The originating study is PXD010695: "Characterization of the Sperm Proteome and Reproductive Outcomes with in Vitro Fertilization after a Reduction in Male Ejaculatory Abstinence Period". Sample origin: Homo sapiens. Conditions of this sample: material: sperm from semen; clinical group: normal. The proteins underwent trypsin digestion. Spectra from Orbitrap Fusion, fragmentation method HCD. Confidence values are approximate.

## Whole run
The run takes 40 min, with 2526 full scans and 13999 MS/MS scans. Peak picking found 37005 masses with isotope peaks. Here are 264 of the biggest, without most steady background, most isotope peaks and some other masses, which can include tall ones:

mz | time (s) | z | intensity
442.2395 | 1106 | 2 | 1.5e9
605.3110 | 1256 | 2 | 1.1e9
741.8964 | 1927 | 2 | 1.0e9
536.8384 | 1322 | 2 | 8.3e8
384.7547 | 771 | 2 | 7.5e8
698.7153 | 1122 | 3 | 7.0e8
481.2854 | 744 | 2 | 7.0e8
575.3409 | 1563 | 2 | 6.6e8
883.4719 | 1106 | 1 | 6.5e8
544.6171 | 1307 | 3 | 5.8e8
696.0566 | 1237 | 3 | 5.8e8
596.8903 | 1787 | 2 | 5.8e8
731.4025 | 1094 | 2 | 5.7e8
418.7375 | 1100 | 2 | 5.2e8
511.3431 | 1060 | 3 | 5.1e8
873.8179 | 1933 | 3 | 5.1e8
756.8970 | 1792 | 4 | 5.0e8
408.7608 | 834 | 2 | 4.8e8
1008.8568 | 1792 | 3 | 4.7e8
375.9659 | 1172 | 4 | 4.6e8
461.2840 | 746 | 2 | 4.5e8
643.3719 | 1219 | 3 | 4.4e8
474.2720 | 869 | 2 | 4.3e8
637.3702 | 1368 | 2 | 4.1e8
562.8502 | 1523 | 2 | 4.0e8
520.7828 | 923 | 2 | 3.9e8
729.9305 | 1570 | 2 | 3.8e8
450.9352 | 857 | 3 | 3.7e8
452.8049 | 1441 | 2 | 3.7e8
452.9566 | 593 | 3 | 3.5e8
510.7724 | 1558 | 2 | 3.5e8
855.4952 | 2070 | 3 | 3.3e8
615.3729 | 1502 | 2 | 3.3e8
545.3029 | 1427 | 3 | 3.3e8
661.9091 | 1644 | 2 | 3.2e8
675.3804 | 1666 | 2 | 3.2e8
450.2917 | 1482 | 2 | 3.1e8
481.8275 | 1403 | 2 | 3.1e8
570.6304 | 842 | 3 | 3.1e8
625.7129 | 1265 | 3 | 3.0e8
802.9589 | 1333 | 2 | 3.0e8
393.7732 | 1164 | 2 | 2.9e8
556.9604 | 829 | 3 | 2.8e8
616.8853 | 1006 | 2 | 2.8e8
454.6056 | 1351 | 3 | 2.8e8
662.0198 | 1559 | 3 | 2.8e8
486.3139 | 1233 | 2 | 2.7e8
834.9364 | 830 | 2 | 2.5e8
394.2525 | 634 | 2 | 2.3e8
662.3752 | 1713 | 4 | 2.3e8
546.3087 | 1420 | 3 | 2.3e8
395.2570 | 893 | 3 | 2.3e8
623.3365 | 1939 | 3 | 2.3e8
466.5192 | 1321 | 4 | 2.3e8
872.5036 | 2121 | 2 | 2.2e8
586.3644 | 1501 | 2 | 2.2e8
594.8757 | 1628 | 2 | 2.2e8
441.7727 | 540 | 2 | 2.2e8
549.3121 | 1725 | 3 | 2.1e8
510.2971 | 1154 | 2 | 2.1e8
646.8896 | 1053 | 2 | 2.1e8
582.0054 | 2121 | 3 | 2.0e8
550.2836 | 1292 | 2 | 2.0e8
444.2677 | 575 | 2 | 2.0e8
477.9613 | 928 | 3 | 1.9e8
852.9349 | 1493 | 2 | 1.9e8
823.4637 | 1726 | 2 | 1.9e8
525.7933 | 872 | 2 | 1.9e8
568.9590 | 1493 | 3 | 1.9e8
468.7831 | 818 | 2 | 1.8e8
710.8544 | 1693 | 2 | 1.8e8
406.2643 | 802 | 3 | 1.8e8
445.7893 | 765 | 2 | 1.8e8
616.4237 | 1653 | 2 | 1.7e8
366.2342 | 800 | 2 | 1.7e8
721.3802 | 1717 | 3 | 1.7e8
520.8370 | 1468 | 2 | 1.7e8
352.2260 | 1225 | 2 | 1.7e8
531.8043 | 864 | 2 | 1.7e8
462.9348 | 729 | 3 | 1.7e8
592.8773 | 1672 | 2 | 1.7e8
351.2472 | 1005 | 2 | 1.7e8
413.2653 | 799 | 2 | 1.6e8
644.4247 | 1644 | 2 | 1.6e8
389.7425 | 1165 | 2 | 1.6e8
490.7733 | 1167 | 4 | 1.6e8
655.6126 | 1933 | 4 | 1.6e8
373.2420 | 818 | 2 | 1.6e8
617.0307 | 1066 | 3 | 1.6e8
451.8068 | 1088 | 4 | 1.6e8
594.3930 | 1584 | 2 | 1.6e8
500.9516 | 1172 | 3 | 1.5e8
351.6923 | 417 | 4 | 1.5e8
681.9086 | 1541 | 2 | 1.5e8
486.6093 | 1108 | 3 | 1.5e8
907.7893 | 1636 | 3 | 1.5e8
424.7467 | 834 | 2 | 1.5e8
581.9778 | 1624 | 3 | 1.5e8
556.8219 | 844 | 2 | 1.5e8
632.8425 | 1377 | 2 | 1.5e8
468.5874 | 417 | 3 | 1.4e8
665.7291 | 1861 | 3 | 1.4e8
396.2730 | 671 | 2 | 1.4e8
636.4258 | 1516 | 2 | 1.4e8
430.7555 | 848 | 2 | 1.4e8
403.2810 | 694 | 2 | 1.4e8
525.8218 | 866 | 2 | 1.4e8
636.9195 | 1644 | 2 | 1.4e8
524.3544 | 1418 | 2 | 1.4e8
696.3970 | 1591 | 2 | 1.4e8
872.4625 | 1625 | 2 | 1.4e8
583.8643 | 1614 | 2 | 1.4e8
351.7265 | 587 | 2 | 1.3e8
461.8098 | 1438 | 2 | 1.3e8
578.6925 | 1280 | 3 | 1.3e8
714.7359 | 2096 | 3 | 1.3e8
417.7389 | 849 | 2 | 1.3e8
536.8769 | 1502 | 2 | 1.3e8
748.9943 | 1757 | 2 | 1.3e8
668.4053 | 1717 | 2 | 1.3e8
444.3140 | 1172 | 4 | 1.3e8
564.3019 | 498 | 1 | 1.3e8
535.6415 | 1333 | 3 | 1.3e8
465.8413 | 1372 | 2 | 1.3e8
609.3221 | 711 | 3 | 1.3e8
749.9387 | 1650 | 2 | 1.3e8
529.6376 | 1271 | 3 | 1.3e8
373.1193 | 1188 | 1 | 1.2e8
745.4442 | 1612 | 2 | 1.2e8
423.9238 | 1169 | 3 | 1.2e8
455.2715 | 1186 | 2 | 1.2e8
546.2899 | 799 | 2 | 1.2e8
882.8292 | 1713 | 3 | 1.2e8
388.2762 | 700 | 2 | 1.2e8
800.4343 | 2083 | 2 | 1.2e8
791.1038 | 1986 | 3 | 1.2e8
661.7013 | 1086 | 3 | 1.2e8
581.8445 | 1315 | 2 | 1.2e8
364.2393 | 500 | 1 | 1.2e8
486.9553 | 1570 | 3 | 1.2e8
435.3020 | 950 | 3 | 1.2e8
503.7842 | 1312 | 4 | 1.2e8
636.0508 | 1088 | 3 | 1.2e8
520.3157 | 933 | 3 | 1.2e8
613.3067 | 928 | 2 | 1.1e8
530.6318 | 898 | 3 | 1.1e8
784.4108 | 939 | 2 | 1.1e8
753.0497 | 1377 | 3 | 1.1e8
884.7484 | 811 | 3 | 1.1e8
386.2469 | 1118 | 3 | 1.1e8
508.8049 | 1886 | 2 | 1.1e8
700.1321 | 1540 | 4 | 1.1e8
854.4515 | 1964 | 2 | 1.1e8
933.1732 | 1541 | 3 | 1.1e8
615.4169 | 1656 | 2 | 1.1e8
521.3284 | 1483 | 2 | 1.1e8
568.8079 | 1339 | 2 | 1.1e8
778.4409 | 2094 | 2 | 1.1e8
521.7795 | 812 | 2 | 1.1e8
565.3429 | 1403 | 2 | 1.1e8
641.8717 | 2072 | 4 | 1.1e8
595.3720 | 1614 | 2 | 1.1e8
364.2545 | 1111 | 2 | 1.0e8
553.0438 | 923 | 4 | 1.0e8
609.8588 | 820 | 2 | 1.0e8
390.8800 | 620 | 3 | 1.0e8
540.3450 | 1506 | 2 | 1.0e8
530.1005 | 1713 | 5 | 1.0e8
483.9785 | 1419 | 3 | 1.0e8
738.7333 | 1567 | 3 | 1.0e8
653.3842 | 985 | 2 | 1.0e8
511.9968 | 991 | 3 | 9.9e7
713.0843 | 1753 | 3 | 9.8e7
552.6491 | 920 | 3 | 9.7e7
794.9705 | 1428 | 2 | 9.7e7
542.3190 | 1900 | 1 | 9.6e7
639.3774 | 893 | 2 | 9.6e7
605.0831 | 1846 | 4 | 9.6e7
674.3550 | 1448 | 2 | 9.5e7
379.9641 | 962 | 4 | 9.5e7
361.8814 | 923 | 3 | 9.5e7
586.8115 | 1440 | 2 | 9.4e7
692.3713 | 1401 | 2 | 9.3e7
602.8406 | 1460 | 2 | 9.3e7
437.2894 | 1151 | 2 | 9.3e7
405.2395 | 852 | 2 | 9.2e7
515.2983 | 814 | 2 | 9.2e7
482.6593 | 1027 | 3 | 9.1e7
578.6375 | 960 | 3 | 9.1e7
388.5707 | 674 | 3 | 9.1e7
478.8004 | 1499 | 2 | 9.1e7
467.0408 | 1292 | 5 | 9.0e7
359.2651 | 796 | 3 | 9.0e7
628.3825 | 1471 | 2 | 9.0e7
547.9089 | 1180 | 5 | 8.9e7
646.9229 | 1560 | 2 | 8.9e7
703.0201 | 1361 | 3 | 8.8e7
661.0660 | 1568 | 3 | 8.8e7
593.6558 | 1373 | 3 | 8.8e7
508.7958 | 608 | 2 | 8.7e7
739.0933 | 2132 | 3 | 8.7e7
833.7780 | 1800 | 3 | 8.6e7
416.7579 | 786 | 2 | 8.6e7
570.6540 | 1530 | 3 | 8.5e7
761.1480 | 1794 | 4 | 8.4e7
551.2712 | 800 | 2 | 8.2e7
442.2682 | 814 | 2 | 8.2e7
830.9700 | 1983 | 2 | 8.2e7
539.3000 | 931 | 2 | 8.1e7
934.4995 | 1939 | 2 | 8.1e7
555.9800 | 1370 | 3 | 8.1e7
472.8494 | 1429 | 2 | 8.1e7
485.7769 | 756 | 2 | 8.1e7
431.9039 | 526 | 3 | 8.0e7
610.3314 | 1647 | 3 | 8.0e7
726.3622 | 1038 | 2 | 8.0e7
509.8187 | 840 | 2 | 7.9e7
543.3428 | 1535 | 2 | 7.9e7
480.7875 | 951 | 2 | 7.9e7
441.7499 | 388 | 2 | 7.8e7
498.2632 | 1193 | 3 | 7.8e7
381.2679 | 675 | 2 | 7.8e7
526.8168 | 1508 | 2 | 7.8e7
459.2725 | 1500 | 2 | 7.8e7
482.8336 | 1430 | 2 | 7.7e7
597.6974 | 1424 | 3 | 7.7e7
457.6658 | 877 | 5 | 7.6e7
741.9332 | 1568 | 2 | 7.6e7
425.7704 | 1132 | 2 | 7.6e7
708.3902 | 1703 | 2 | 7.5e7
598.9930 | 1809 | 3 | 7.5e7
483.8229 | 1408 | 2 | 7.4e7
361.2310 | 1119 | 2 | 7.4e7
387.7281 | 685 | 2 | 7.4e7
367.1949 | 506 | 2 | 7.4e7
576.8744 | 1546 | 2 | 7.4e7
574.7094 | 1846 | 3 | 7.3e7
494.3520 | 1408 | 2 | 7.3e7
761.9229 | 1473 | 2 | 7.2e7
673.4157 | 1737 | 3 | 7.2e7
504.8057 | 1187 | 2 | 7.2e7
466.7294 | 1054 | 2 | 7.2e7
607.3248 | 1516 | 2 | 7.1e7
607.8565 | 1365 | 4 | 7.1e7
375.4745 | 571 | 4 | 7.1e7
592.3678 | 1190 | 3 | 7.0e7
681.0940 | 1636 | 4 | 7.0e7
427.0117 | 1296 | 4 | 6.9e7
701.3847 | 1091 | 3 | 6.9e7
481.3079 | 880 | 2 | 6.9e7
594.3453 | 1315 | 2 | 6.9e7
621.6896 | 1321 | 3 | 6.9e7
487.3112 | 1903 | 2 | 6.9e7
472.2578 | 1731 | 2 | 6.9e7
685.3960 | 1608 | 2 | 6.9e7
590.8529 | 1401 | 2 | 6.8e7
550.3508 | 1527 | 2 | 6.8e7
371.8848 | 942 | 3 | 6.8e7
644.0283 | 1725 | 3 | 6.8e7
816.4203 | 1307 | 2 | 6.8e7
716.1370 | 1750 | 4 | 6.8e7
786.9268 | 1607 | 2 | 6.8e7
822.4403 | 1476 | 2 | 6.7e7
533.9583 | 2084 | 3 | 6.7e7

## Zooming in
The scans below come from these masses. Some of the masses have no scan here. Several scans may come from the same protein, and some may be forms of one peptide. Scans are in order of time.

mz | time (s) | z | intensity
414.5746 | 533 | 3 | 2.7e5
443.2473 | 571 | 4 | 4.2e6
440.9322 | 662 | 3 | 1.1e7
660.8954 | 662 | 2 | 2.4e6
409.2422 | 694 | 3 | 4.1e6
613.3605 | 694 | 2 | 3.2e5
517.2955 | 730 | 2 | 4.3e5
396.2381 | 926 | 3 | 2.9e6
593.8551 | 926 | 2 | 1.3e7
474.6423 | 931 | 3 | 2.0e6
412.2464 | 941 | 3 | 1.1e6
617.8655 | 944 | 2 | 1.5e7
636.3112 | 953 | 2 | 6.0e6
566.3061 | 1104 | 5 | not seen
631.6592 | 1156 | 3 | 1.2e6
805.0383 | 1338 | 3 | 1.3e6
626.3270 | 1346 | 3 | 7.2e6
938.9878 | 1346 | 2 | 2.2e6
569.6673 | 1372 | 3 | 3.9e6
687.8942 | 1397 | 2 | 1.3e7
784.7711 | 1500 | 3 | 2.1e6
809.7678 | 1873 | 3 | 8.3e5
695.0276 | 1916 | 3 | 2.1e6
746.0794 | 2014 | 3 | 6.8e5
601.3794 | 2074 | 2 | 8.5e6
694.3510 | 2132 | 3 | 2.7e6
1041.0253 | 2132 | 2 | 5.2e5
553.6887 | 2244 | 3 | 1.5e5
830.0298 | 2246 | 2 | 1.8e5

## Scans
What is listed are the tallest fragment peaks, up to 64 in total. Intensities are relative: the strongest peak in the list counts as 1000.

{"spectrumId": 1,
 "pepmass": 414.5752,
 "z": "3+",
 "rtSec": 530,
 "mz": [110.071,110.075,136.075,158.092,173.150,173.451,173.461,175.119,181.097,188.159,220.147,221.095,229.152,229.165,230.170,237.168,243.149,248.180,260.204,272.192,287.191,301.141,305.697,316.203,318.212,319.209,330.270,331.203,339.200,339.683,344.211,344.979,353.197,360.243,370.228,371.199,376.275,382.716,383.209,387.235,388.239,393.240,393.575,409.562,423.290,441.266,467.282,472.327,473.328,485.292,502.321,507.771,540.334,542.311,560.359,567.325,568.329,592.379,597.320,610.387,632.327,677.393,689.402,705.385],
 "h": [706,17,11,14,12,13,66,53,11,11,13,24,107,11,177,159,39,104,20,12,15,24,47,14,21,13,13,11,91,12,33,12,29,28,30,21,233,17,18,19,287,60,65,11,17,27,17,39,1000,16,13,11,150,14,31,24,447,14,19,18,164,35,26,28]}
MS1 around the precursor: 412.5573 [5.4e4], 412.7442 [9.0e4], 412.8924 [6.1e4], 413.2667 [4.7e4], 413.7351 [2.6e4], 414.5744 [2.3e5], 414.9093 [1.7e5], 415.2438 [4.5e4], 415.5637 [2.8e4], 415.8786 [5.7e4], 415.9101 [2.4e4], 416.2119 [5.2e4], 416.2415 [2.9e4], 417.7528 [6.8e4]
Candidate peptides: {"(tmt)-GTPM(ox)HPK(tmt)": "firm, 99%"}
Source protein: Membrane metallo-endopeptidase-like 1 (MMEL1, Q495T6)
Peaks accounted for: y1 = 376.28, y2 = 473.33, y2^2 = 237.17, y3 = 610.39, y3^2 = 305.70, b1 = 287.19, b2 = 388.24, b3 = 485.29, b4 = 632.33, y3-H2O = 592.38, b2-H2O = 370.23, b3-H2O = 467.28, b4-CH4SO = 568.33, b5-CH4SO = 705.39, a2 = 360.24, prec-CH4SO^3 = 393.24, immonium H = 110.07, intact tag = 230.17, prec-CH4SO^3 iso1 = 393.58

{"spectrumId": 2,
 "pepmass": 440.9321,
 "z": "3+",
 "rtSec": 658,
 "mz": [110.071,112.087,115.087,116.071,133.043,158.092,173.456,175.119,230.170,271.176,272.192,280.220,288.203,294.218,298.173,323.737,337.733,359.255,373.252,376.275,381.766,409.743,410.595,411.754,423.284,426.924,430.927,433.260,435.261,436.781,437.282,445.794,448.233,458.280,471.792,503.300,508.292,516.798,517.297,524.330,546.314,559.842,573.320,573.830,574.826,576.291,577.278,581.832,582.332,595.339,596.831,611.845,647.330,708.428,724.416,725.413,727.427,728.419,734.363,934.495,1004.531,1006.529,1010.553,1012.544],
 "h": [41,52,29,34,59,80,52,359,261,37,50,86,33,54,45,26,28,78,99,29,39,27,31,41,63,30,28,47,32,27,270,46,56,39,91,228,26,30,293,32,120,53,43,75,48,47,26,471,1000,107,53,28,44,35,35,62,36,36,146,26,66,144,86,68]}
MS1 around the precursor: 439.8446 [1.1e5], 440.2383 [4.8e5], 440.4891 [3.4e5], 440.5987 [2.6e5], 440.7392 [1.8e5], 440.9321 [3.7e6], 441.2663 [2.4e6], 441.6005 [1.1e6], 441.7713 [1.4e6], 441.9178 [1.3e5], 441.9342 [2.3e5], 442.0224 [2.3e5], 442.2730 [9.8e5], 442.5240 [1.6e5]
Candidate peptides: {"(tmt)-K(tmt)SAQC(cam)LR": "firm, 99%"}
Source protein: Antileukoproteinase (SLPI, P03973)
Peaks accounted for: y1 = 175.12, y2 = 288.20, y3 = 448.23, y4 = 576.29, y5 = 647.33, y6 = 734.36, b1^2 = 294.22, b2^2 = 337.73, b3^2 = 373.25, b4^2 = 437.28, b5^2 = 517.30, y1-NH3 = 158.09, y2-NH3 = 271.18, b5-H2O^2 = 508.29, prec-NH3^3 = 435.26, immonium R-NH3 = 112.09, immonium C(cam) = 133.04, intact tag = 230.17

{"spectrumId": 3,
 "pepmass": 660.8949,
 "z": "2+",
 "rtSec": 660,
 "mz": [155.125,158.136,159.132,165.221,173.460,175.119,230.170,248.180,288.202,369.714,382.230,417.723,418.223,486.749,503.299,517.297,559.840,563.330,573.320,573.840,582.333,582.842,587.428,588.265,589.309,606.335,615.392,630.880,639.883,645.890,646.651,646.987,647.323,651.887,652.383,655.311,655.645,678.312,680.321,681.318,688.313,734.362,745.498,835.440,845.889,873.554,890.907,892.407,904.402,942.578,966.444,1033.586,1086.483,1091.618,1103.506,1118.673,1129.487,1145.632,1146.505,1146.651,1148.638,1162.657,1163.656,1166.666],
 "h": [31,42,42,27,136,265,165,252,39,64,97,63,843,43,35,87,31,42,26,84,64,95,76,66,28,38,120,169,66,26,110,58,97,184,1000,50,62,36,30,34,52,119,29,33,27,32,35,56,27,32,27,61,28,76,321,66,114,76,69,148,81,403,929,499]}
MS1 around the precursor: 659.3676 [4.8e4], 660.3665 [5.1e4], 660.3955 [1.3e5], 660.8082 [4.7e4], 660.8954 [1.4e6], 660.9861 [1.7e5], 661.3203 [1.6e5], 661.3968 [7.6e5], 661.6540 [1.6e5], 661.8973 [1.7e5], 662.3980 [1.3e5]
The same neutral mass as scan 2, at another charge and at about the same time. The peaks in common include scan 2's b5^2, y1, y2, y5 and y6.
Candidate peptides: {"(tmt)-K(tmt)SAQC(cam)LR": "firm, 99%"}
Source protein: Antileukoproteinase (SLPI, P03973)
Peaks accounted for: y1 = 175.12, y2 = 288.20, y5 = 647.32, y6 = 734.36, b1 = 587.43, b3 = 745.50, b4 = 873.55, b5 = 1033.59, b5^2 = 517.30, b6^2 = 573.84, prec-H2O^2 = 651.89, prec-NH3^2 = 652.38, intact tag = 230.17

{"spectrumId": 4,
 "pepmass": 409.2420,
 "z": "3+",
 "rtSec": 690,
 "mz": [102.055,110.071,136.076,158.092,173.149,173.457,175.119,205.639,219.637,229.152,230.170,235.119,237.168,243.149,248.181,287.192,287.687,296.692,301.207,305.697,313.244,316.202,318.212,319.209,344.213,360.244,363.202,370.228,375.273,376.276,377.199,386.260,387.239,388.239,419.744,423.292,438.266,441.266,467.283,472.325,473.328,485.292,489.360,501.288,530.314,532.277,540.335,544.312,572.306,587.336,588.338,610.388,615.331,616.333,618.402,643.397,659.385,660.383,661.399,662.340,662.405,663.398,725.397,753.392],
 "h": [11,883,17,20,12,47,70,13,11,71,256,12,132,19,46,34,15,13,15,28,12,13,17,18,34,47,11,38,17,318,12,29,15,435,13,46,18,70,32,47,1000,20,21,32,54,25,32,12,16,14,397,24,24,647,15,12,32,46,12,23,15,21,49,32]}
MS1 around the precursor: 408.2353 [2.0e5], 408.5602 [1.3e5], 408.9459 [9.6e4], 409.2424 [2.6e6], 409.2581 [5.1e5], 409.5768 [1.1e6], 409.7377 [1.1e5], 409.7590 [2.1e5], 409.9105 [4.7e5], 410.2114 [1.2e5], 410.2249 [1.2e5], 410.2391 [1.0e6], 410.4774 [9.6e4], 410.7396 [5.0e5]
Against scan 1, this peptide measures about 16.00 Da lighter. The peaks in common include that scan's b1, b2, b3, y1, y2, y2^2, y3 and y3^2. Moved by the same mass: that scan's b4 to 616.33.
Candidate peptides: {"(tmt)-GTPMHPK(tmt)": "firm, 99%"}
Source protein: Membrane metallo-endopeptidase-like 1 (MMEL1, Q495T6)
Peaks accounted for: y1 = 376.28, y2 = 473.33, y2^2 = 237.17, y3 = 610.39, y3^2 = 305.70, y5^2 = 419.74, b1 = 287.19, b2 = 388.24, b3 = 485.29, b4 = 616.33, b5 = 753.39, b5^2 = 377.20, b2-H2O = 370.23, b3-H2O = 467.28, a2 = 360.24, a4 = 588.34, a5 = 725.40, internal-HP = 235.12, immonium H = 110.07, intact tag = 230.17

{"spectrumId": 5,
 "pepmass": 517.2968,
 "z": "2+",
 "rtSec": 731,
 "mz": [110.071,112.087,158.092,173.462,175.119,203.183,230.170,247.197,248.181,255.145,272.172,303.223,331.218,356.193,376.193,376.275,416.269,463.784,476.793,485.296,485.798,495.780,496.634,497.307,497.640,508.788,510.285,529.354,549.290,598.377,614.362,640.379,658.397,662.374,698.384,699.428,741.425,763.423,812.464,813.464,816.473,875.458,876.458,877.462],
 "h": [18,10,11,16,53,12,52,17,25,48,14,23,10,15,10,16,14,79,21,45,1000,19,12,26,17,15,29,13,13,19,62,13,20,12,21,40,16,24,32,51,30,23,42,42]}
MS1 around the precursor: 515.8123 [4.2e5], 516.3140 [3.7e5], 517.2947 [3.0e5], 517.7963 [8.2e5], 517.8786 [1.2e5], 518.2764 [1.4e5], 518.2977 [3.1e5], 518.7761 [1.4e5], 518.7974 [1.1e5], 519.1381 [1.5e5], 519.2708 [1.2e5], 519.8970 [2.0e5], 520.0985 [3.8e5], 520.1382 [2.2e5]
Candidate peptides: {"(tmt)-SVIESNR": "good, 90%"}
Source protein: Unconventional myosin-IXa (MYO9A, B2RTY4)
Peaks accounted for: y1 = 175.12, y3 = 376.19, b2 = 416.27, b3 = 529.35, b4 = 658.40, y1-NH3 = 158.09, immonium R-NH3 = 112.09, intact tag = 230.17

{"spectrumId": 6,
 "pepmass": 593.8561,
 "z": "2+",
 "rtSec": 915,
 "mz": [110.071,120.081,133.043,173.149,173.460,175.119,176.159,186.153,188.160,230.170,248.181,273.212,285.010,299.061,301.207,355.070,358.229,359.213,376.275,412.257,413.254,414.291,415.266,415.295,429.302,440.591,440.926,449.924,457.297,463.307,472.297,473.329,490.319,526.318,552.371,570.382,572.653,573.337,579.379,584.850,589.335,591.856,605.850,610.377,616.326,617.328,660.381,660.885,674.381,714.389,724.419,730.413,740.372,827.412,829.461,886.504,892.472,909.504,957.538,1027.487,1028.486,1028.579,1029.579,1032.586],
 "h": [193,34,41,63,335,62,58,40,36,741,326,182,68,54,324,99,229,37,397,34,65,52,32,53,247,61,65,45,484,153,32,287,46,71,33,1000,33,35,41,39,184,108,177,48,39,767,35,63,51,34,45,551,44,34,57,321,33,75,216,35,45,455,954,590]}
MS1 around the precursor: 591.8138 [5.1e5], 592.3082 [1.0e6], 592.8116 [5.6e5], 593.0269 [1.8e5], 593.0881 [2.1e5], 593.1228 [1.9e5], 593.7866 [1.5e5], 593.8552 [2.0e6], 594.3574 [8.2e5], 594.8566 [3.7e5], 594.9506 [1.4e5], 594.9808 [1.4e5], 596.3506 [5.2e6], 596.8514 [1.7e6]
Candidate peptides: {"(tmt)-AGVC(cam)PPK(tmt)": "firm, 99%"}
Source protein: Antileukoproteinase (SLPI, P03973)
Peaks accounted for: y1 = 376.28, y2 = 473.33, y3 = 570.38, y4 = 730.41, y6 = 886.50, b1 = 301.21, b2 = 358.23, b3 = 457.30, b4 = 617.33, y3-H2O = 552.37, a1 = 273.21, a3 = 429.30, a4 = 589.34, prec-H2O^2 = 584.85, immonium C(cam) = 133.04, intact tag = 230.17

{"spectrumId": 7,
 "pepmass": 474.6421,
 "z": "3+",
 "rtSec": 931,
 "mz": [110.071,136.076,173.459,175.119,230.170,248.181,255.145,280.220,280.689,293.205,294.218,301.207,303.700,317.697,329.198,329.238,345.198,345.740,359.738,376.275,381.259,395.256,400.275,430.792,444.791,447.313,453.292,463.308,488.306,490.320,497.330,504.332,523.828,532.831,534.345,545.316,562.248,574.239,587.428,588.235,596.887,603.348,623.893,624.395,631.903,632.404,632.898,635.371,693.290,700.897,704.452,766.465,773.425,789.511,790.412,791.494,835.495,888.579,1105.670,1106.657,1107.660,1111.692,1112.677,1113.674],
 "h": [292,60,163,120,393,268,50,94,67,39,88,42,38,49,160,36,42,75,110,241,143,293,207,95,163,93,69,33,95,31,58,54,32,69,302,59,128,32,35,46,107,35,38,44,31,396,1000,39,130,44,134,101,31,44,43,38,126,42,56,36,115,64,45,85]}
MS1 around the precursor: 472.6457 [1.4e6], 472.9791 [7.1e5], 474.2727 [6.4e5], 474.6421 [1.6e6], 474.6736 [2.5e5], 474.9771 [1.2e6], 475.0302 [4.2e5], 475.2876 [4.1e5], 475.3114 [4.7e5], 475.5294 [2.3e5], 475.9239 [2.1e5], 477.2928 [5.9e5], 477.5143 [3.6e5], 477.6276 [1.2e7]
Candidate peptides: {"(tmt)-K(tmt)MAVSAK(tmt)": "firm, 99%"}
Source protein: Cytosol aminopeptidase (LAP3, P28838)
Peaks accounted for: y1 = 376.28, y2 = 447.31, y3 = 534.35, y5 = 704.45, y6 = 835.50, b1 = 587.43, b1^2 = 294.22, b2^2 = 359.74, b3 = 789.51, b3^2 = 395.26, b4 = 888.58, b4^2 = 444.79, b5^2 = 488.31, b6^2 = 523.83, intact tag = 230.17

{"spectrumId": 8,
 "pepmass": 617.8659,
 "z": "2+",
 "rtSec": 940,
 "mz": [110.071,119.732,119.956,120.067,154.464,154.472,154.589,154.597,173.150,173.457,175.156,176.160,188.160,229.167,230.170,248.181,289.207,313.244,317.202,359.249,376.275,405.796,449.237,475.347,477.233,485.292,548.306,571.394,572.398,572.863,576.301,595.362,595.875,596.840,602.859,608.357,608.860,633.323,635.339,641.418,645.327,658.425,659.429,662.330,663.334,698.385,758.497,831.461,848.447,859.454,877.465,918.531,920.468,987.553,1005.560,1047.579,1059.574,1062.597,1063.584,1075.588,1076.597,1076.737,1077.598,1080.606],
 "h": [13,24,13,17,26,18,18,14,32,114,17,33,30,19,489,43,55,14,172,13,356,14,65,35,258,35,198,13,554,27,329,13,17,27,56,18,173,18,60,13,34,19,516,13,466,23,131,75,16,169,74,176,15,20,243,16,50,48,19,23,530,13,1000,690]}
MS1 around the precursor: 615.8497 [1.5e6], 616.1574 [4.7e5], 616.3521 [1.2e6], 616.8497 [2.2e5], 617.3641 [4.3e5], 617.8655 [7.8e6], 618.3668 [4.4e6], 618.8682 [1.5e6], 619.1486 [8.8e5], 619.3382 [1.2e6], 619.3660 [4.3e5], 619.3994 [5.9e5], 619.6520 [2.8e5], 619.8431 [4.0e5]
Candidate peptides: {"(tmt)-SC(cam)VSPVK(tmt)": "firm, 99%"}
Source protein: Antileukoproteinase (SLPI, P03973)
Peaks accounted for: y1 = 376.28, y2 = 475.35, y3 = 572.40, y4 = 659.43, y5 = 758.50, y6 = 918.53, b1 = 317.20, b2 = 477.23, b3 = 576.30, b4 = 663.33, b6 = 859.45, y1-NH3 = 359.25, y4-H2O = 641.42, b4-H2O = 645.33, a1 = 289.21, a2 = 449.24, a3 = 548.31, a4 = 635.34, a6 = 831.46, prec-H2O^2 = 608.86, intact tag = 230.17

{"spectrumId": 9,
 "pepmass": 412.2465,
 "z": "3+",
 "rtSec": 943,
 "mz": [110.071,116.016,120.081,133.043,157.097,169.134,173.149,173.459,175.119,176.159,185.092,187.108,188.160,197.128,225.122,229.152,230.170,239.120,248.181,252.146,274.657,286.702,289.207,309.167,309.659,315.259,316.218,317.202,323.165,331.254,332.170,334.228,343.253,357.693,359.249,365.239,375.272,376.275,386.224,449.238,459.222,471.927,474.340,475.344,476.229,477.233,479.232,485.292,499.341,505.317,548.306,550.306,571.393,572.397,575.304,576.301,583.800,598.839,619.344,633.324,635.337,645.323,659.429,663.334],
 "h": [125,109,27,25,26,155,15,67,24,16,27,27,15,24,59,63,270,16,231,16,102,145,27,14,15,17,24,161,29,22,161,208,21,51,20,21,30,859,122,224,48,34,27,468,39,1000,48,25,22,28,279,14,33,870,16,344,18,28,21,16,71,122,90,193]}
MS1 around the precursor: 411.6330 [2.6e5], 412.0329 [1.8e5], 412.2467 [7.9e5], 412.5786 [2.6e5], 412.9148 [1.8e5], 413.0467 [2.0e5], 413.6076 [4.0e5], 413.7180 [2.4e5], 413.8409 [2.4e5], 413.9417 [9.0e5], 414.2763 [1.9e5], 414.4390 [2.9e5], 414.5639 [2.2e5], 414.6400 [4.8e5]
Same neutral mass as scan 8, in a different charge state and at about the same time. Recurring here: that scan's b1, b2, b3, b4, y1, y2, y3 and y4.
Candidate peptides: {"(tmt)-SC(cam)VSPVK(tmt)": "firm, 99%"}
Source protein: Antileukoproteinase (SLPI, P03973)
Peaks accounted for: y1 = 376.28, y2 = 475.34, y3 = 572.40, y3^2 = 286.70, y4 = 659.43, b1 = 317.20, b2 = 477.23, b3 = 576.30, b4 = 663.33, y1-NH3 = 359.25, b2-H2O = 459.22, b4-H2O = 645.32, a1 = 289.21, a2 = 449.24, a3 = 548.31, a4 = 635.34, internal-SP-CO = 157.10, internal-PV-CO = 169.13, internal-SP = 185.09, internal-VS = 187.11, internal-PV = 197.13, immonium C(cam) = 133.04, intact tag = 230.17

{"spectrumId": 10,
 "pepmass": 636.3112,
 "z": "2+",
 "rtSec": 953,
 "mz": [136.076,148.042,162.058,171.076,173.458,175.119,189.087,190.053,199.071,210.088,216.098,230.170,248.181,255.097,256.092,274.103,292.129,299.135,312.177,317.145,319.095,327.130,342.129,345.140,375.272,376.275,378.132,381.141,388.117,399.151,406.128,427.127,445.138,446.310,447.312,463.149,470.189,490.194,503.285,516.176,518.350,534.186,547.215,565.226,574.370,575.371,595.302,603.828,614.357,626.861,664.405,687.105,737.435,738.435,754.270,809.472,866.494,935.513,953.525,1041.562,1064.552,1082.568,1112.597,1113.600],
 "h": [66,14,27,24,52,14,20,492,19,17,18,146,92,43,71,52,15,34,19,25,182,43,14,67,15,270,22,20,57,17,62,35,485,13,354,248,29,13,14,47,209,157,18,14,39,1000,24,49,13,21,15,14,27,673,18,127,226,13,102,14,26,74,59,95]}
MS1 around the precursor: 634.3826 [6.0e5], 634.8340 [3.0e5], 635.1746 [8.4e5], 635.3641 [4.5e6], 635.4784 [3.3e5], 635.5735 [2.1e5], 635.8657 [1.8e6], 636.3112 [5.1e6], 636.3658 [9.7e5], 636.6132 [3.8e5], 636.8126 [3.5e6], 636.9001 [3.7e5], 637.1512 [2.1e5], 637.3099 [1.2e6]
Candidate peptides: {"(ac)-M(ox)ESGAYGAAK(tmt)": "firm, 99%"}
Source protein: Synaptogyrin-2 (SYNGR2, O43760)
Peaks accounted for: y1 = 376.28, y2 = 447.31, y3 = 518.35, y4 = 575.37, y5 = 738.44, y6 = 809.47, y7 = 866.49, y8 = 953.53, y9 = 1082.57, b1 = 190.05, b2 = 319.10, b3 = 406.13, b4 = 463.15, b5 = 534.19, b7 = 754.27, y8-H2O = 935.51, y9-H2O = 1064.55, b2-CH4SO = 255.10, b3-CH4SO = 342.13, b3-H2O = 388.12, b4-CH4SO = 399.15, b4-H2O = 445.14, b5-CH4SO = 470.19, b5-H2O = 516.18, a1 = 162.06, a3 = 378.13, internal-SGA = 216.10, internal-ESG-H2O = 256.09, internal-ESG = 274.10, internal-GAY = 292.13, internal-ESGA = 345.14, immonium Y = 136.08, intact tag = 230.17

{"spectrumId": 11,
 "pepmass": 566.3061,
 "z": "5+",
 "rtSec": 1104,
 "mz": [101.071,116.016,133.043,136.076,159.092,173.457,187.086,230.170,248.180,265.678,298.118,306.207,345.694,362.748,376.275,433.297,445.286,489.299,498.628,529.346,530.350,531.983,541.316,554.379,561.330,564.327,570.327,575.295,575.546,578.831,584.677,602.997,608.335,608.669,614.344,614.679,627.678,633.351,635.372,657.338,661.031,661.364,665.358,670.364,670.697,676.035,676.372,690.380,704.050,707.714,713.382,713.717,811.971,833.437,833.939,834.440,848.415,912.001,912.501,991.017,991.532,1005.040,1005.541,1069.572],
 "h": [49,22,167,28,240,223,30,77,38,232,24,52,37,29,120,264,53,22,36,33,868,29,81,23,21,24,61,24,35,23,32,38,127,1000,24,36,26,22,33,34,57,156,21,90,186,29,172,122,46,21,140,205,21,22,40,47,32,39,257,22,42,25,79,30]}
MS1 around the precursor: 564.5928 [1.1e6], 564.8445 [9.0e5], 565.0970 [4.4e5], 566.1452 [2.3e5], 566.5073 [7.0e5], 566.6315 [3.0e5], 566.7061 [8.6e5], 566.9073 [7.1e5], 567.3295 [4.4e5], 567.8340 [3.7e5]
Candidate peptides: {"(tmt)-YK(tmt)K(tmt)PEC(cam)QSDWQC(cam)PGK(tmt)": "firm, 99%"}
Source protein: Antileukoproteinase (SLPI, P03973)
Peaks accounted for: y1 = 376.28, y2 = 433.30, y3 = 530.35, y3^2 = 265.68, y4 = 690.38, y4^2 = 345.69, b3^2 = 554.38, b5^3 = 445.29, b6^3 = 498.63, b7^3 = 541.32, b8^3 = 570.33, b9^2 = 912.50, b9^3 = 608.67, b10^2 = 1005.54, b10^3 = 670.70, b11^2 = 1069.57, b11^3 = 713.38, immonium Q = 101.07, immonium C(cam) = 133.04, immonium Y = 136.08, immonium W = 159.09, intact tag = 230.17, b11^3 iso1 = 713.72

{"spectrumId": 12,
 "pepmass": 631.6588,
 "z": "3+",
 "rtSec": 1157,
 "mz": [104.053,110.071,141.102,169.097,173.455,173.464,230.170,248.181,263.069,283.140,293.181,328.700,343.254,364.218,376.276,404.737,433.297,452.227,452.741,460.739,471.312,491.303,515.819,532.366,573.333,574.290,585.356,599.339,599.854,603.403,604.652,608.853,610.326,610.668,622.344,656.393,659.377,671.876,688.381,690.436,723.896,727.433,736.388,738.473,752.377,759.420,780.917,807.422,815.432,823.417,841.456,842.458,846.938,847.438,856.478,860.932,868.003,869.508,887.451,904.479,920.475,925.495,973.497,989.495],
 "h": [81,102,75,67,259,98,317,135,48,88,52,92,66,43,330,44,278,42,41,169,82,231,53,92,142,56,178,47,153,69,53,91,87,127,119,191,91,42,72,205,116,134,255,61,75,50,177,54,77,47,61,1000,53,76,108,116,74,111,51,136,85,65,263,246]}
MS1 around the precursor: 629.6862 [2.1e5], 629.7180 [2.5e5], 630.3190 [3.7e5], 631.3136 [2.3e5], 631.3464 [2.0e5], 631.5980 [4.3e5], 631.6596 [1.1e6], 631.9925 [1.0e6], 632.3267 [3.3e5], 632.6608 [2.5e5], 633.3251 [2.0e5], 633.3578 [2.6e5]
Candidate peptides: {"(tmt)-LQNAADM(ox)PANMDK(tmt)": "firm, 98%"}
Source protein: Cytosolic purine 5'-nucleotidase (NT5C2, P49902)
Peaks accounted for: y1 = 376.28, y2 = 491.30, y3 = 622.34, y4 = 736.39, y5 = 807.42, y6 = 904.48, y6^2 = 452.74, b1 = 343.25, b2 = 471.31, b3 = 585.36, b4 = 656.39, b5 = 727.43, b6 = 842.46, b7 = 989.50, y6-NH3 = 887.45, b7-CH4SO = 925.50, prec-CH4SO^3 = 610.33, internal-PAN = 283.14, immonium M = 104.05, intact tag = 230.17

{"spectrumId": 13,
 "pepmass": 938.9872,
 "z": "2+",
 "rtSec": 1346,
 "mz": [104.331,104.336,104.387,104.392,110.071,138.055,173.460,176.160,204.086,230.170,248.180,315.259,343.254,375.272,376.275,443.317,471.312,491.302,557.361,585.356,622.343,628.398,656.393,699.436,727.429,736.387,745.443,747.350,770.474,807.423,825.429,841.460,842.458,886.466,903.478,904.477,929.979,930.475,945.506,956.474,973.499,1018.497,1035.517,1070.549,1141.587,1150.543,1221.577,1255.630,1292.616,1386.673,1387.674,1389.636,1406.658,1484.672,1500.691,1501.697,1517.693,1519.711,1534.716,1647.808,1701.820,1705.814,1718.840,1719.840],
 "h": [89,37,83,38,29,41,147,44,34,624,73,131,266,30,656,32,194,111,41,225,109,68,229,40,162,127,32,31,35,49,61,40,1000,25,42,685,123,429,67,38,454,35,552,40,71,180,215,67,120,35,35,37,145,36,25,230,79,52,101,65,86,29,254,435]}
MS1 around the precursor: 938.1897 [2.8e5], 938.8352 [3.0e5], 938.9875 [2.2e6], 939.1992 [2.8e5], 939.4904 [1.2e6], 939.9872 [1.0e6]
Relative to scan 12, the neutral mass is about 15.99 Da lighter. The peaks in common include scan 12's b5, b6, y1, y2, y3, y4, y5 and y6. Moved by the same mass: that scan's b7 to 973.50.
Candidate peptides: {"(tmt)-LQNAADMPANMDK(tmt)": "firm, 99%"}
Source protein: Cytosolic purine 5'-nucleotidase (NT5C2, P49902)
Peaks accounted for: y1 = 376.28, y2 = 491.30, y3 = 622.34, y4 = 736.39, y5 = 807.42, y6 = 904.48, y7 = 1035.52, y8 = 1150.54, y9 = 1221.58, y10 = 1292.62, y11 = 1406.66, y12 = 1534.72, b1 = 343.25, b2 = 471.31, b3 = 585.36, b4 = 656.39, b5 = 727.43, b6 = 842.46, b7 = 973.50, b8 = 1070.55, b9 = 1141.59, b10 = 1255.63, b11 = 1386.67, b12 = 1501.70, y6-H2O = 886.47, y7-NH3 = 1018.50, y11-NH3 = 1389.64, y12-NH3 = 1517.69, b6-NH3 = 825.43, b7-NH3 = 956.47, b12-NH3 = 1484.67, a1 = 315.26, a2 = 443.32, a3 = 557.36, a4 = 628.40, a5 = 699.44, a7 = 945.51, prec-H2O^2 = 929.98, prec-NH3^2 = 930.48, intact tag = 230.17, b11 iso1 = 1387.67

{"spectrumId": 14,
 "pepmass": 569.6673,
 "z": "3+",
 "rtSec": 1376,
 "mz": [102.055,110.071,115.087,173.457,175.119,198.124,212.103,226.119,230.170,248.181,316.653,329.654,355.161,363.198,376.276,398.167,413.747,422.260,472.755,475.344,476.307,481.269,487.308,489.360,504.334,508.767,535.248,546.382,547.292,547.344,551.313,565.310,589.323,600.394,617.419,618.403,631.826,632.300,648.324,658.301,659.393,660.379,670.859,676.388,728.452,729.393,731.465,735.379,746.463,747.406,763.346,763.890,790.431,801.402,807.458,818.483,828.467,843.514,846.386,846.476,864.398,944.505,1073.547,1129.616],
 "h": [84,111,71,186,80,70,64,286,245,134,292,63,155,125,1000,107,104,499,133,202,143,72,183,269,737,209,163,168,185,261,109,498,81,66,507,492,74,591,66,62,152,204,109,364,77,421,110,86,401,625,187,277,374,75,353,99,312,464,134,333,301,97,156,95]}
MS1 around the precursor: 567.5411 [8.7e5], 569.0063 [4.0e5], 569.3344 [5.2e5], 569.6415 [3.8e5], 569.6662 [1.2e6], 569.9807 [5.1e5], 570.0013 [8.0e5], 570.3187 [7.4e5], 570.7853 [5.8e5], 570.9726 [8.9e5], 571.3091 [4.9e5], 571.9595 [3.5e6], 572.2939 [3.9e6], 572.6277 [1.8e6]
Candidate peptides: no confident match

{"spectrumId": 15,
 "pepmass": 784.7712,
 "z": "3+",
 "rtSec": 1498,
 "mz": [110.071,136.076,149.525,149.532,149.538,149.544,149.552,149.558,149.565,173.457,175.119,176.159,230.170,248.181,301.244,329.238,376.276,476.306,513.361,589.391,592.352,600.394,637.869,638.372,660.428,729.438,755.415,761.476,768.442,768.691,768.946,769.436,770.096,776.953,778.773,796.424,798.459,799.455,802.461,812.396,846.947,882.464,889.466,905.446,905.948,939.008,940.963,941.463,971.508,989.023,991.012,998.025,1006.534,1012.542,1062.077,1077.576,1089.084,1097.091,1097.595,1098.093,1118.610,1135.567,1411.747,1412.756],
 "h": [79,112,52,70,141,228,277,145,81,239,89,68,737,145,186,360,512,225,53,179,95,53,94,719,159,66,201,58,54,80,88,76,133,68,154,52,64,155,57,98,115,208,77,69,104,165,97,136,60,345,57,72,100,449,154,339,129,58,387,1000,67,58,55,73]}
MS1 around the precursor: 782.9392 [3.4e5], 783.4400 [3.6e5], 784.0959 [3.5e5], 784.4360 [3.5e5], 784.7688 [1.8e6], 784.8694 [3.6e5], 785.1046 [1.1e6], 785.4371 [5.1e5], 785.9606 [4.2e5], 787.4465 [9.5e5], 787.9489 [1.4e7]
Candidate peptides: {"(tmt)-VFLATNSDYK(tmt)YTDK(tmt)": "firm, 99%"}
Source protein: Cytosolic purine 5'-nucleotidase (NT5C2, P49902)
Peaks accounted for: y1 = 376.28, y3 = 592.35, y4 = 755.42, y6^2 = 638.37, y9^2 = 796.42, y10^2 = 846.95, y11^2 = 882.46, y12^2 = 939.01, y13^2 = 1012.54, b1 = 329.24, b2 = 476.31, b3 = 589.39, b4 = 660.43, b5 = 761.48, b8 = 1077.58, b10^2 = 799.46, b13^2 = 989.02, a1 = 301.24, prec-H2O^3 = 778.77, immonium Y = 136.08, intact tag = 230.17

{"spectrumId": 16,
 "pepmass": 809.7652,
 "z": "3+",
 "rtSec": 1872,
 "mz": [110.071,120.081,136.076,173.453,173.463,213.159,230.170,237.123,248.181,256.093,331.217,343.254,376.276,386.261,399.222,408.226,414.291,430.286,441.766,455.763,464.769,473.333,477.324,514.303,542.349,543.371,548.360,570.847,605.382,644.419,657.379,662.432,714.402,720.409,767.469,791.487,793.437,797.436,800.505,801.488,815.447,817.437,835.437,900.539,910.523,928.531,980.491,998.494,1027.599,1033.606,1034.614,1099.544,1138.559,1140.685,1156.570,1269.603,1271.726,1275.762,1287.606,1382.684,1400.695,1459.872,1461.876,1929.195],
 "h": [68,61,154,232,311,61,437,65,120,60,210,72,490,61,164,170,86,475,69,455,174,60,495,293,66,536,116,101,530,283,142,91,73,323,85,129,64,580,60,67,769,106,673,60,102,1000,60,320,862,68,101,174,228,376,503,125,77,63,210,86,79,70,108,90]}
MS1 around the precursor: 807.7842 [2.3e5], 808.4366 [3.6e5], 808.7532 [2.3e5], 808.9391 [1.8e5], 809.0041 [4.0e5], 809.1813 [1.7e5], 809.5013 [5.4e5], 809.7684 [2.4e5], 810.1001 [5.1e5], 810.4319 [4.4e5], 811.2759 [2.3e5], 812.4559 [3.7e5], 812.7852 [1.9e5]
Candidate peptides: {"(tmt)-AIQDGTIVLMGTYDDGATK(tmt)": "firm, 98%"}
Source protein: Protein FAM3C (FAM3C, Q92520)
Peaks accounted for: y1 = 376.28, y2 = 477.32, y3 = 548.36, y4 = 605.38, y5 = 720.41, y6 = 835.44, y7 = 998.49, y8 = 1099.54, y9 = 1156.57, y10 = 1287.61, y11 = 1400.70, b2 = 414.29, b3 = 542.35, b4 = 657.38, b5 = 714.40, b6 = 815.45, b7 = 928.53, b8 = 1027.60, b9 = 1140.69, b10 = 1271.73, y7-H2O = 980.49, y9-H2O = 1138.56, y10-H2O = 1269.60, y11-H2O = 1382.68, b6-H2O = 797.44, b7-H2O = 910.52, a7 = 900.54, internal-IV = 213.16, immonium Y = 136.08, intact tag = 230.17

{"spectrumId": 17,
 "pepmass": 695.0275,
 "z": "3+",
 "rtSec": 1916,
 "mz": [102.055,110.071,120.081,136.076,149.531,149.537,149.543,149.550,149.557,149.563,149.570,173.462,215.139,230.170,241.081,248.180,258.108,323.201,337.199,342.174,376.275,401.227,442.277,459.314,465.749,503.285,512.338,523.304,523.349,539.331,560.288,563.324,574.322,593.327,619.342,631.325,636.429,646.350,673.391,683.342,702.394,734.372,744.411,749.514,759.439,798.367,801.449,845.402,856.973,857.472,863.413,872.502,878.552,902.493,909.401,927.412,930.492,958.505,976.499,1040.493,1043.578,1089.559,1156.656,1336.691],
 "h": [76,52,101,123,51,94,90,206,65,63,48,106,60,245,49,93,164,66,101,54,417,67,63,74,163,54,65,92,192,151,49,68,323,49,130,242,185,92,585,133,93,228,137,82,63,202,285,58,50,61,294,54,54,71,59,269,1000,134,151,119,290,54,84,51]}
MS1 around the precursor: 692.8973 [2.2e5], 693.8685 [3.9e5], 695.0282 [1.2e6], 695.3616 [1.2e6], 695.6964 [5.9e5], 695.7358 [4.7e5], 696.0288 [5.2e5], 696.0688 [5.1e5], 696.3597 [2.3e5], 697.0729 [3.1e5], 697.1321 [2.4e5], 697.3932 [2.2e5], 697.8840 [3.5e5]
Candidate peptides: {"(tmt)-IC(cam)AVQEIIEDC(cam)M(ox)K(tmt)": "firm, 99%"}
Source protein: BAG family molecular chaperone regulator 5 (BAG5, Q9UL15)
Peaks accounted for: y1 = 376.28, y3 = 683.34, y3^2 = 342.17, y4 = 798.37, y5 = 927.41, y6 = 1040.49, b2 = 503.29, b3 = 574.32, b4 = 673.39, b5 = 801.45, b6 = 930.49, b7 = 1043.58, b8 = 1156.66, y2-CH4SO = 459.31, y3-CH4SO = 619.34, y4-CH4SO = 734.37, y5-CH4SO = 863.41, y5-H2O = 909.40, y6-CH4SO = 976.50, a6 = 902.49, internal-QE = 258.11, immonium E = 102.06, intact tag = 230.17

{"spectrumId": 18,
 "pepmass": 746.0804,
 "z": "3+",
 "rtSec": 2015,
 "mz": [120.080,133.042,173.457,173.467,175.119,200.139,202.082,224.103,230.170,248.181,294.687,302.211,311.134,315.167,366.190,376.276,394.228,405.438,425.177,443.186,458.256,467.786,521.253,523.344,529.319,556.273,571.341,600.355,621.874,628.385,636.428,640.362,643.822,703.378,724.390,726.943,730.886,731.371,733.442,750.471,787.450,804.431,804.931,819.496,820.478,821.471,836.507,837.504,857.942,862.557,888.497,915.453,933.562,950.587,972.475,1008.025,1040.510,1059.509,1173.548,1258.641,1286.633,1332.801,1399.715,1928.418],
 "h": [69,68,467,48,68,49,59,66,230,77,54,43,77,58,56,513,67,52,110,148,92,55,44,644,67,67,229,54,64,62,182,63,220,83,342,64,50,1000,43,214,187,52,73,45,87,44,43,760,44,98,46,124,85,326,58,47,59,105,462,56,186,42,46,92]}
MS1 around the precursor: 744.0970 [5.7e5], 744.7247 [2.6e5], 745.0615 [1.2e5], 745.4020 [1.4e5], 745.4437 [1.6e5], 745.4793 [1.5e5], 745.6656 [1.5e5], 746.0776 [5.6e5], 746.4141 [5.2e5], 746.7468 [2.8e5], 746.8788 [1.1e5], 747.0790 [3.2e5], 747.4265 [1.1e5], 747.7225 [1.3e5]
Candidate peptides: {"(tmt)-NNLC(cam)PSGSNIISNLFK(tmt)": "firm, 99%"}
Source protein: CD81 antigen (CD81, P60033)
Peaks accounted for: y1 = 376.28, y2 = 523.34, y3 = 636.43, y4 = 750.47, y5 = 837.50, y6 = 950.59, b2 = 458.26, b3 = 571.34, b4 = 731.37, b6 = 915.45, b7 = 972.48, b8 = 1059.51, b9 = 1173.55, b10 = 1286.63, b11 = 1399.72, y4-NH3 = 733.44, y5-H2O = 819.50, y5-NH3 = 820.48, y6-NH3 = 933.56, a4 = 703.38, a10 = 1258.64, internal-SN = 202.08, internal-SNI = 315.17, internal-PSGSN = 443.19, internal-PSGSNI = 556.27, immonium F = 120.08, immonium C(cam) = 133.04, intact tag = 230.17

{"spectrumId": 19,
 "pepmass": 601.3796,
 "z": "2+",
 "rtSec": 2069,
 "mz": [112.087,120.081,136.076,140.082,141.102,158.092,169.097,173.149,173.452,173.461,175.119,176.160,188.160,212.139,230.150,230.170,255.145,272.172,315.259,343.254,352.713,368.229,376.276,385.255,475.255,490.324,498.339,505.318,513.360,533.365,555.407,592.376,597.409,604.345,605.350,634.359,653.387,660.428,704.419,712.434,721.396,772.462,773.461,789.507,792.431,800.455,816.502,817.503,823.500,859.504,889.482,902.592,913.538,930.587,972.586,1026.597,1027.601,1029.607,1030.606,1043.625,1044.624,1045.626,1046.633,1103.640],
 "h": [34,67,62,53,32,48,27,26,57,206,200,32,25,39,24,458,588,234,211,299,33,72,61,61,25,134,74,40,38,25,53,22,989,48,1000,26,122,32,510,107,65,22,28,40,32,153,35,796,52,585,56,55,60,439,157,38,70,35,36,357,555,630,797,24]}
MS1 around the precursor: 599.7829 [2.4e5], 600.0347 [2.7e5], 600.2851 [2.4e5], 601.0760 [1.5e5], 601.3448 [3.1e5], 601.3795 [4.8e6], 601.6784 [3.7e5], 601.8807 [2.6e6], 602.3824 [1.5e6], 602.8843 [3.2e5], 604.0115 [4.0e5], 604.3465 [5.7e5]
Candidate peptides: {"(tmt)-IFDVLLPR": "firm, 99%"}
Source protein: Spermatogenesis-associated protein 3 (SPATA3, Q8NHX4)
Peaks accounted for: y1 = 175.12, y2 = 272.17, y3 = 385.26, y4 = 498.34, y5 = 597.41, y6 = 712.43, y7 = 859.50, b1 = 343.25, b2 = 490.32, b3 = 605.35, b4 = 704.42, b5 = 817.50, b6 = 930.59, y1-NH3 = 158.09, y2-NH3 = 255.15, y3-NH3 = 368.23, a1 = 315.26, a5 = 789.51, a6 = 902.59, prec-H2O^2 = 592.38, internal-FDVL = 475.26, immonium R-NH3 = 112.09, immonium F = 120.08, intact tag = 230.17

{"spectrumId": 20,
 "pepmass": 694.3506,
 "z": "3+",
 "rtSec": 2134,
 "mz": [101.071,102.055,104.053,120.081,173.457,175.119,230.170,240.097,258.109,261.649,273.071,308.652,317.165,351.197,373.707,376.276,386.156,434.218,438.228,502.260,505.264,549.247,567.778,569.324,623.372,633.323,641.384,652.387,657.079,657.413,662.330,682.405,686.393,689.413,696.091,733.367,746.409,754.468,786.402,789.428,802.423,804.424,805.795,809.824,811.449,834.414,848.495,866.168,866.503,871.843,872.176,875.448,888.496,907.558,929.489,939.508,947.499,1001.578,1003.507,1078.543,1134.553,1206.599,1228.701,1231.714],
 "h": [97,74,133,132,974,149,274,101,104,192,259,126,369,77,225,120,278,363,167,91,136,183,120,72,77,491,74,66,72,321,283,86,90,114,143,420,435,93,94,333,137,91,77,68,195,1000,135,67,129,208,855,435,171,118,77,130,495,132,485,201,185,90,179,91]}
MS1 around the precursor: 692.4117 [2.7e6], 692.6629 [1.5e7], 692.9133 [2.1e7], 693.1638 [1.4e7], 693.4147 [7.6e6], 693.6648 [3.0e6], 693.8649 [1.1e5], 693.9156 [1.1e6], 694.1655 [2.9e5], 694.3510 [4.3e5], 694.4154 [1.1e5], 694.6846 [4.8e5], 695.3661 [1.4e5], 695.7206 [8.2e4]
Candidate peptides: {"(tmt)-M(ox)QQLEQMLTALDQMR": "firm, 99%"}
Source protein: Signal transducer and activator of transcription 3 (STAT3, P40763)
Peaks accounted for: y1 = 175.12, y3 = 434.22, y4 = 549.25, y5 = 662.33, y6 = 733.37, y7 = 834.41, y8 = 947.50, y9 = 1078.54, y10 = 1206.60, b2 = 505.26, b3 = 633.32, b4 = 746.41, b5 = 875.45, b6 = 1003.51, b7 = 1134.55, y8-H2O = 929.49, b3-CH4SO = 569.32, b4-CH4SO = 682.41, b5-CH4SO = 811.45, b6-CH4SO = 939.51, internal-EQ-H2O = 240.10, internal-EQ = 258.11, immonium Q = 101.07, immonium E = 102.06, immonium M = 104.05, intact tag = 230.17

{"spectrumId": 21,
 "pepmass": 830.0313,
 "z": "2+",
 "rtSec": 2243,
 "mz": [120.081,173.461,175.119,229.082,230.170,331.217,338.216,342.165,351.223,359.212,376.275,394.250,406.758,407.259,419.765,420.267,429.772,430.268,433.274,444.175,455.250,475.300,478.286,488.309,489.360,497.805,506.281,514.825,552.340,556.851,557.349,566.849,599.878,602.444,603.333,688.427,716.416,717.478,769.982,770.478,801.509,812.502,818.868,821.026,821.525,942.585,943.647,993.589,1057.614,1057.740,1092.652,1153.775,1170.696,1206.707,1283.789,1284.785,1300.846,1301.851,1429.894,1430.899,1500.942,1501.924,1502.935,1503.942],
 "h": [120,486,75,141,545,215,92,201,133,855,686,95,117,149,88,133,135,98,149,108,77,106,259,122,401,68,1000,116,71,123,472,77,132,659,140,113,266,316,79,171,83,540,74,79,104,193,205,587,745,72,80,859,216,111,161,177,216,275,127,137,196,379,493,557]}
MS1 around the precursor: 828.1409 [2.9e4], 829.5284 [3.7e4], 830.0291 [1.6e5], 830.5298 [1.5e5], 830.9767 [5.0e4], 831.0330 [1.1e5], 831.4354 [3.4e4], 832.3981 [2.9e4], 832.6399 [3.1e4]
Candidate peptides: {"(tmt)-EFPLLLDIIK(tmt)": "firm, 99%"}
Source protein: Leucine-rich repeat transmembrane protein CCDC168 (CCDC168, Q8NDH2)
Peaks accounted for: y1 = 376.28, y2 = 489.36, y3 = 602.44, y4 = 717.48, y6 = 943.65, y8 = 1153.78, y9 = 1300.85, b1 = 359.21, b2 = 506.28, b3 = 603.33, b4 = 716.42, b6 = 942.59, b7 = 1057.61, b8 = 1170.70, b9 = 1283.79, a1 = 331.22, a2 = 478.29, a4 = 688.43, prec-H2O^2 = 821.03, internal-PLLLD = 552.34, immonium F = 120.08, intact tag = 230.17, prec-H2O^2 iso1 = 821.53, b9 iso1 = 1284.79, y9 iso1 = 1301.85

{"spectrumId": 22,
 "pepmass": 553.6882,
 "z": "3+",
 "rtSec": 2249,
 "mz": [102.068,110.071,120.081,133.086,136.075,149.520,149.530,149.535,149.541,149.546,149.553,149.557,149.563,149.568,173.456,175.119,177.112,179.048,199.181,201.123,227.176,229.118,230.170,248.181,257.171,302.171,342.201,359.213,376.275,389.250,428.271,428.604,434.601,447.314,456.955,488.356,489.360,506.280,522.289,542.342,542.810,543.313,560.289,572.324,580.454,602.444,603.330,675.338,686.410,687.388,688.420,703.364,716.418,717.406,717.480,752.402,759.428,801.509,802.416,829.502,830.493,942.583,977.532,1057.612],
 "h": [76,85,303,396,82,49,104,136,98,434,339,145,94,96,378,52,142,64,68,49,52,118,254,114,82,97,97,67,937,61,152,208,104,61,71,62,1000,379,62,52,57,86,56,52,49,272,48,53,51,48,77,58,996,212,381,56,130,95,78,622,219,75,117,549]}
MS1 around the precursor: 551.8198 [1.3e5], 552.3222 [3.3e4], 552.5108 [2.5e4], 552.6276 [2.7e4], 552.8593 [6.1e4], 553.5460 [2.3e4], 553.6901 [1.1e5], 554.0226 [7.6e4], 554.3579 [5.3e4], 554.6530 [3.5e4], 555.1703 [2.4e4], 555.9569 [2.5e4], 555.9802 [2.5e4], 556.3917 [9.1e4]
The same neutral mass as scan 21, at another charge and at about the same time. The peaks in common include that scan's b2, b3, b4, b6, b7, y1, y2 and y3.
Candidate peptides: {"(tmt)-EFPLLLDIIK(tmt)": "firm, 99%"}
Source protein: Leucine-rich repeat transmembrane protein CCDC168 (CCDC168, Q8NDH2)
Peaks accounted for: y1 = 376.28, y2 = 489.36, y3 = 602.44, b1 = 359.21, b2 = 506.28, b3 = 603.33, b4 = 716.42, b5 = 829.50, b6 = 942.58, b7 = 1057.61, a4 = 688.42, a5 = 801.51, internal-LL-CO = 199.18, internal-LD-CO = 201.12, internal-LL = 227.18, internal-LD = 229.12, internal-LLD = 342.20, immonium F = 120.08, intact tag = 230.17

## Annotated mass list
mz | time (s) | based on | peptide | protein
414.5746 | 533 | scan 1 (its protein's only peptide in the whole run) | (tmt)-GTPM(ox)HPK(tmt) | MMEL1 (rests on one peptide)
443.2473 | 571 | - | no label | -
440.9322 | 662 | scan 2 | (tmt)-K(tmt)SAQC(cam)LR | SLPI
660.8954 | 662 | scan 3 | (tmt)-K(tmt)SAQC(cam)LR | SLPI
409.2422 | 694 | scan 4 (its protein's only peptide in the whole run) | (tmt)-GTPMHPK(tmt) | MMEL1 (rests on one peptide)
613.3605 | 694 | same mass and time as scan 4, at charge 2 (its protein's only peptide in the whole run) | (tmt)-GTPMHPK(tmt) | MMEL1 (rests on one peptide)
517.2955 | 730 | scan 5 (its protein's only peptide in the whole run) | (tmt)-SVIESNR | MYO9A (rests on one peptide)
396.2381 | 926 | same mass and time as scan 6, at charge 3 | (tmt)-AGVC(cam)PPK(tmt) | SLPI
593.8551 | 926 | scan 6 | (tmt)-AGVC(cam)PPK(tmt) | SLPI
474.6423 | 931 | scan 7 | (tmt)-K(tmt)MAVSAK(tmt) | LAP3
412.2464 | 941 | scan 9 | (tmt)-SC(cam)VSPVK(tmt) | SLPI
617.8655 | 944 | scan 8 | (tmt)-SC(cam)VSPVK(tmt) | SLPI
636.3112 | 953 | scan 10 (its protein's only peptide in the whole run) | (ac)-M(ox)ESGAYGAAK(tmt) | SYNGR2 (rests on one peptide)
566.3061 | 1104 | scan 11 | (tmt)-YK(tmt)K(tmt)PEC(cam)QSDWQC(cam)PGK(tmt) | SLPI
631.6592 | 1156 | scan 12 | (tmt)-LQNAADM(ox)PANMDK(tmt) | NT5C2
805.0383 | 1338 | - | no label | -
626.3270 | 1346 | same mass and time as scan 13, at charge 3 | (tmt)-LQNAADMPANMDK(tmt) | NT5C2
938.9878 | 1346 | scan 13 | (tmt)-LQNAADMPANMDK(tmt) | NT5C2
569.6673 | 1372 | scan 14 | no label | -
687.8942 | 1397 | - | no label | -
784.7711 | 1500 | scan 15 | (tmt)-VFLATNSDYK(tmt)YTDK(tmt) | NT5C2
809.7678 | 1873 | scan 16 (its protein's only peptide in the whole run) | (tmt)-AIQDGTIVLMGTYDDGATK(tmt) | FAM3C (rests on one peptide)
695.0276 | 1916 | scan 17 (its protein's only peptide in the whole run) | (tmt)-IC(cam)AVQEIIEDC(cam)M(ox)K(tmt) | BAG5 (rests on one peptide)
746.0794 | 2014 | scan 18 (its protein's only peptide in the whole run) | (tmt)-NNLC(cam)PSGSNIISNLFK(tmt) | CD81 (rests on one peptide)
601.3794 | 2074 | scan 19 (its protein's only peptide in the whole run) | (tmt)-IFDVLLPR | SPATA3 (rests on one peptide)
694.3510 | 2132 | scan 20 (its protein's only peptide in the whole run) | (tmt)-M(ox)QQLEQMLTALDQMR | STAT3 (rests on one peptide)
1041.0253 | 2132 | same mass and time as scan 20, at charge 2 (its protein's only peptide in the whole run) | (tmt)-M(ox)QQLEQMLTALDQMR | STAT3 (rests on one peptide)
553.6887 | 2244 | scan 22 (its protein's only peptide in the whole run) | (tmt)-EFPLLLDIIK(tmt) | CCDC168 (rests on one peptide)
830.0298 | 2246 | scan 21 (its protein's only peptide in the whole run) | (tmt)-EFPLLLDIIK(tmt) | CCDC168 (rests on one peptide)

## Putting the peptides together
- Scans 2, 3, 6, 8, 9 and 11: 4 peptides of Antileukoproteinase (SLPI, P03973). These scans cover residues 32-60 and 125-131 of its 132 residues.
- Scans 12, 13 and 15: 2 peptides of Cytosolic purine 5'-nucleotidase (NT5C2, P49902). These scans cover residues 9-21 and 245-258 of its 561 residues.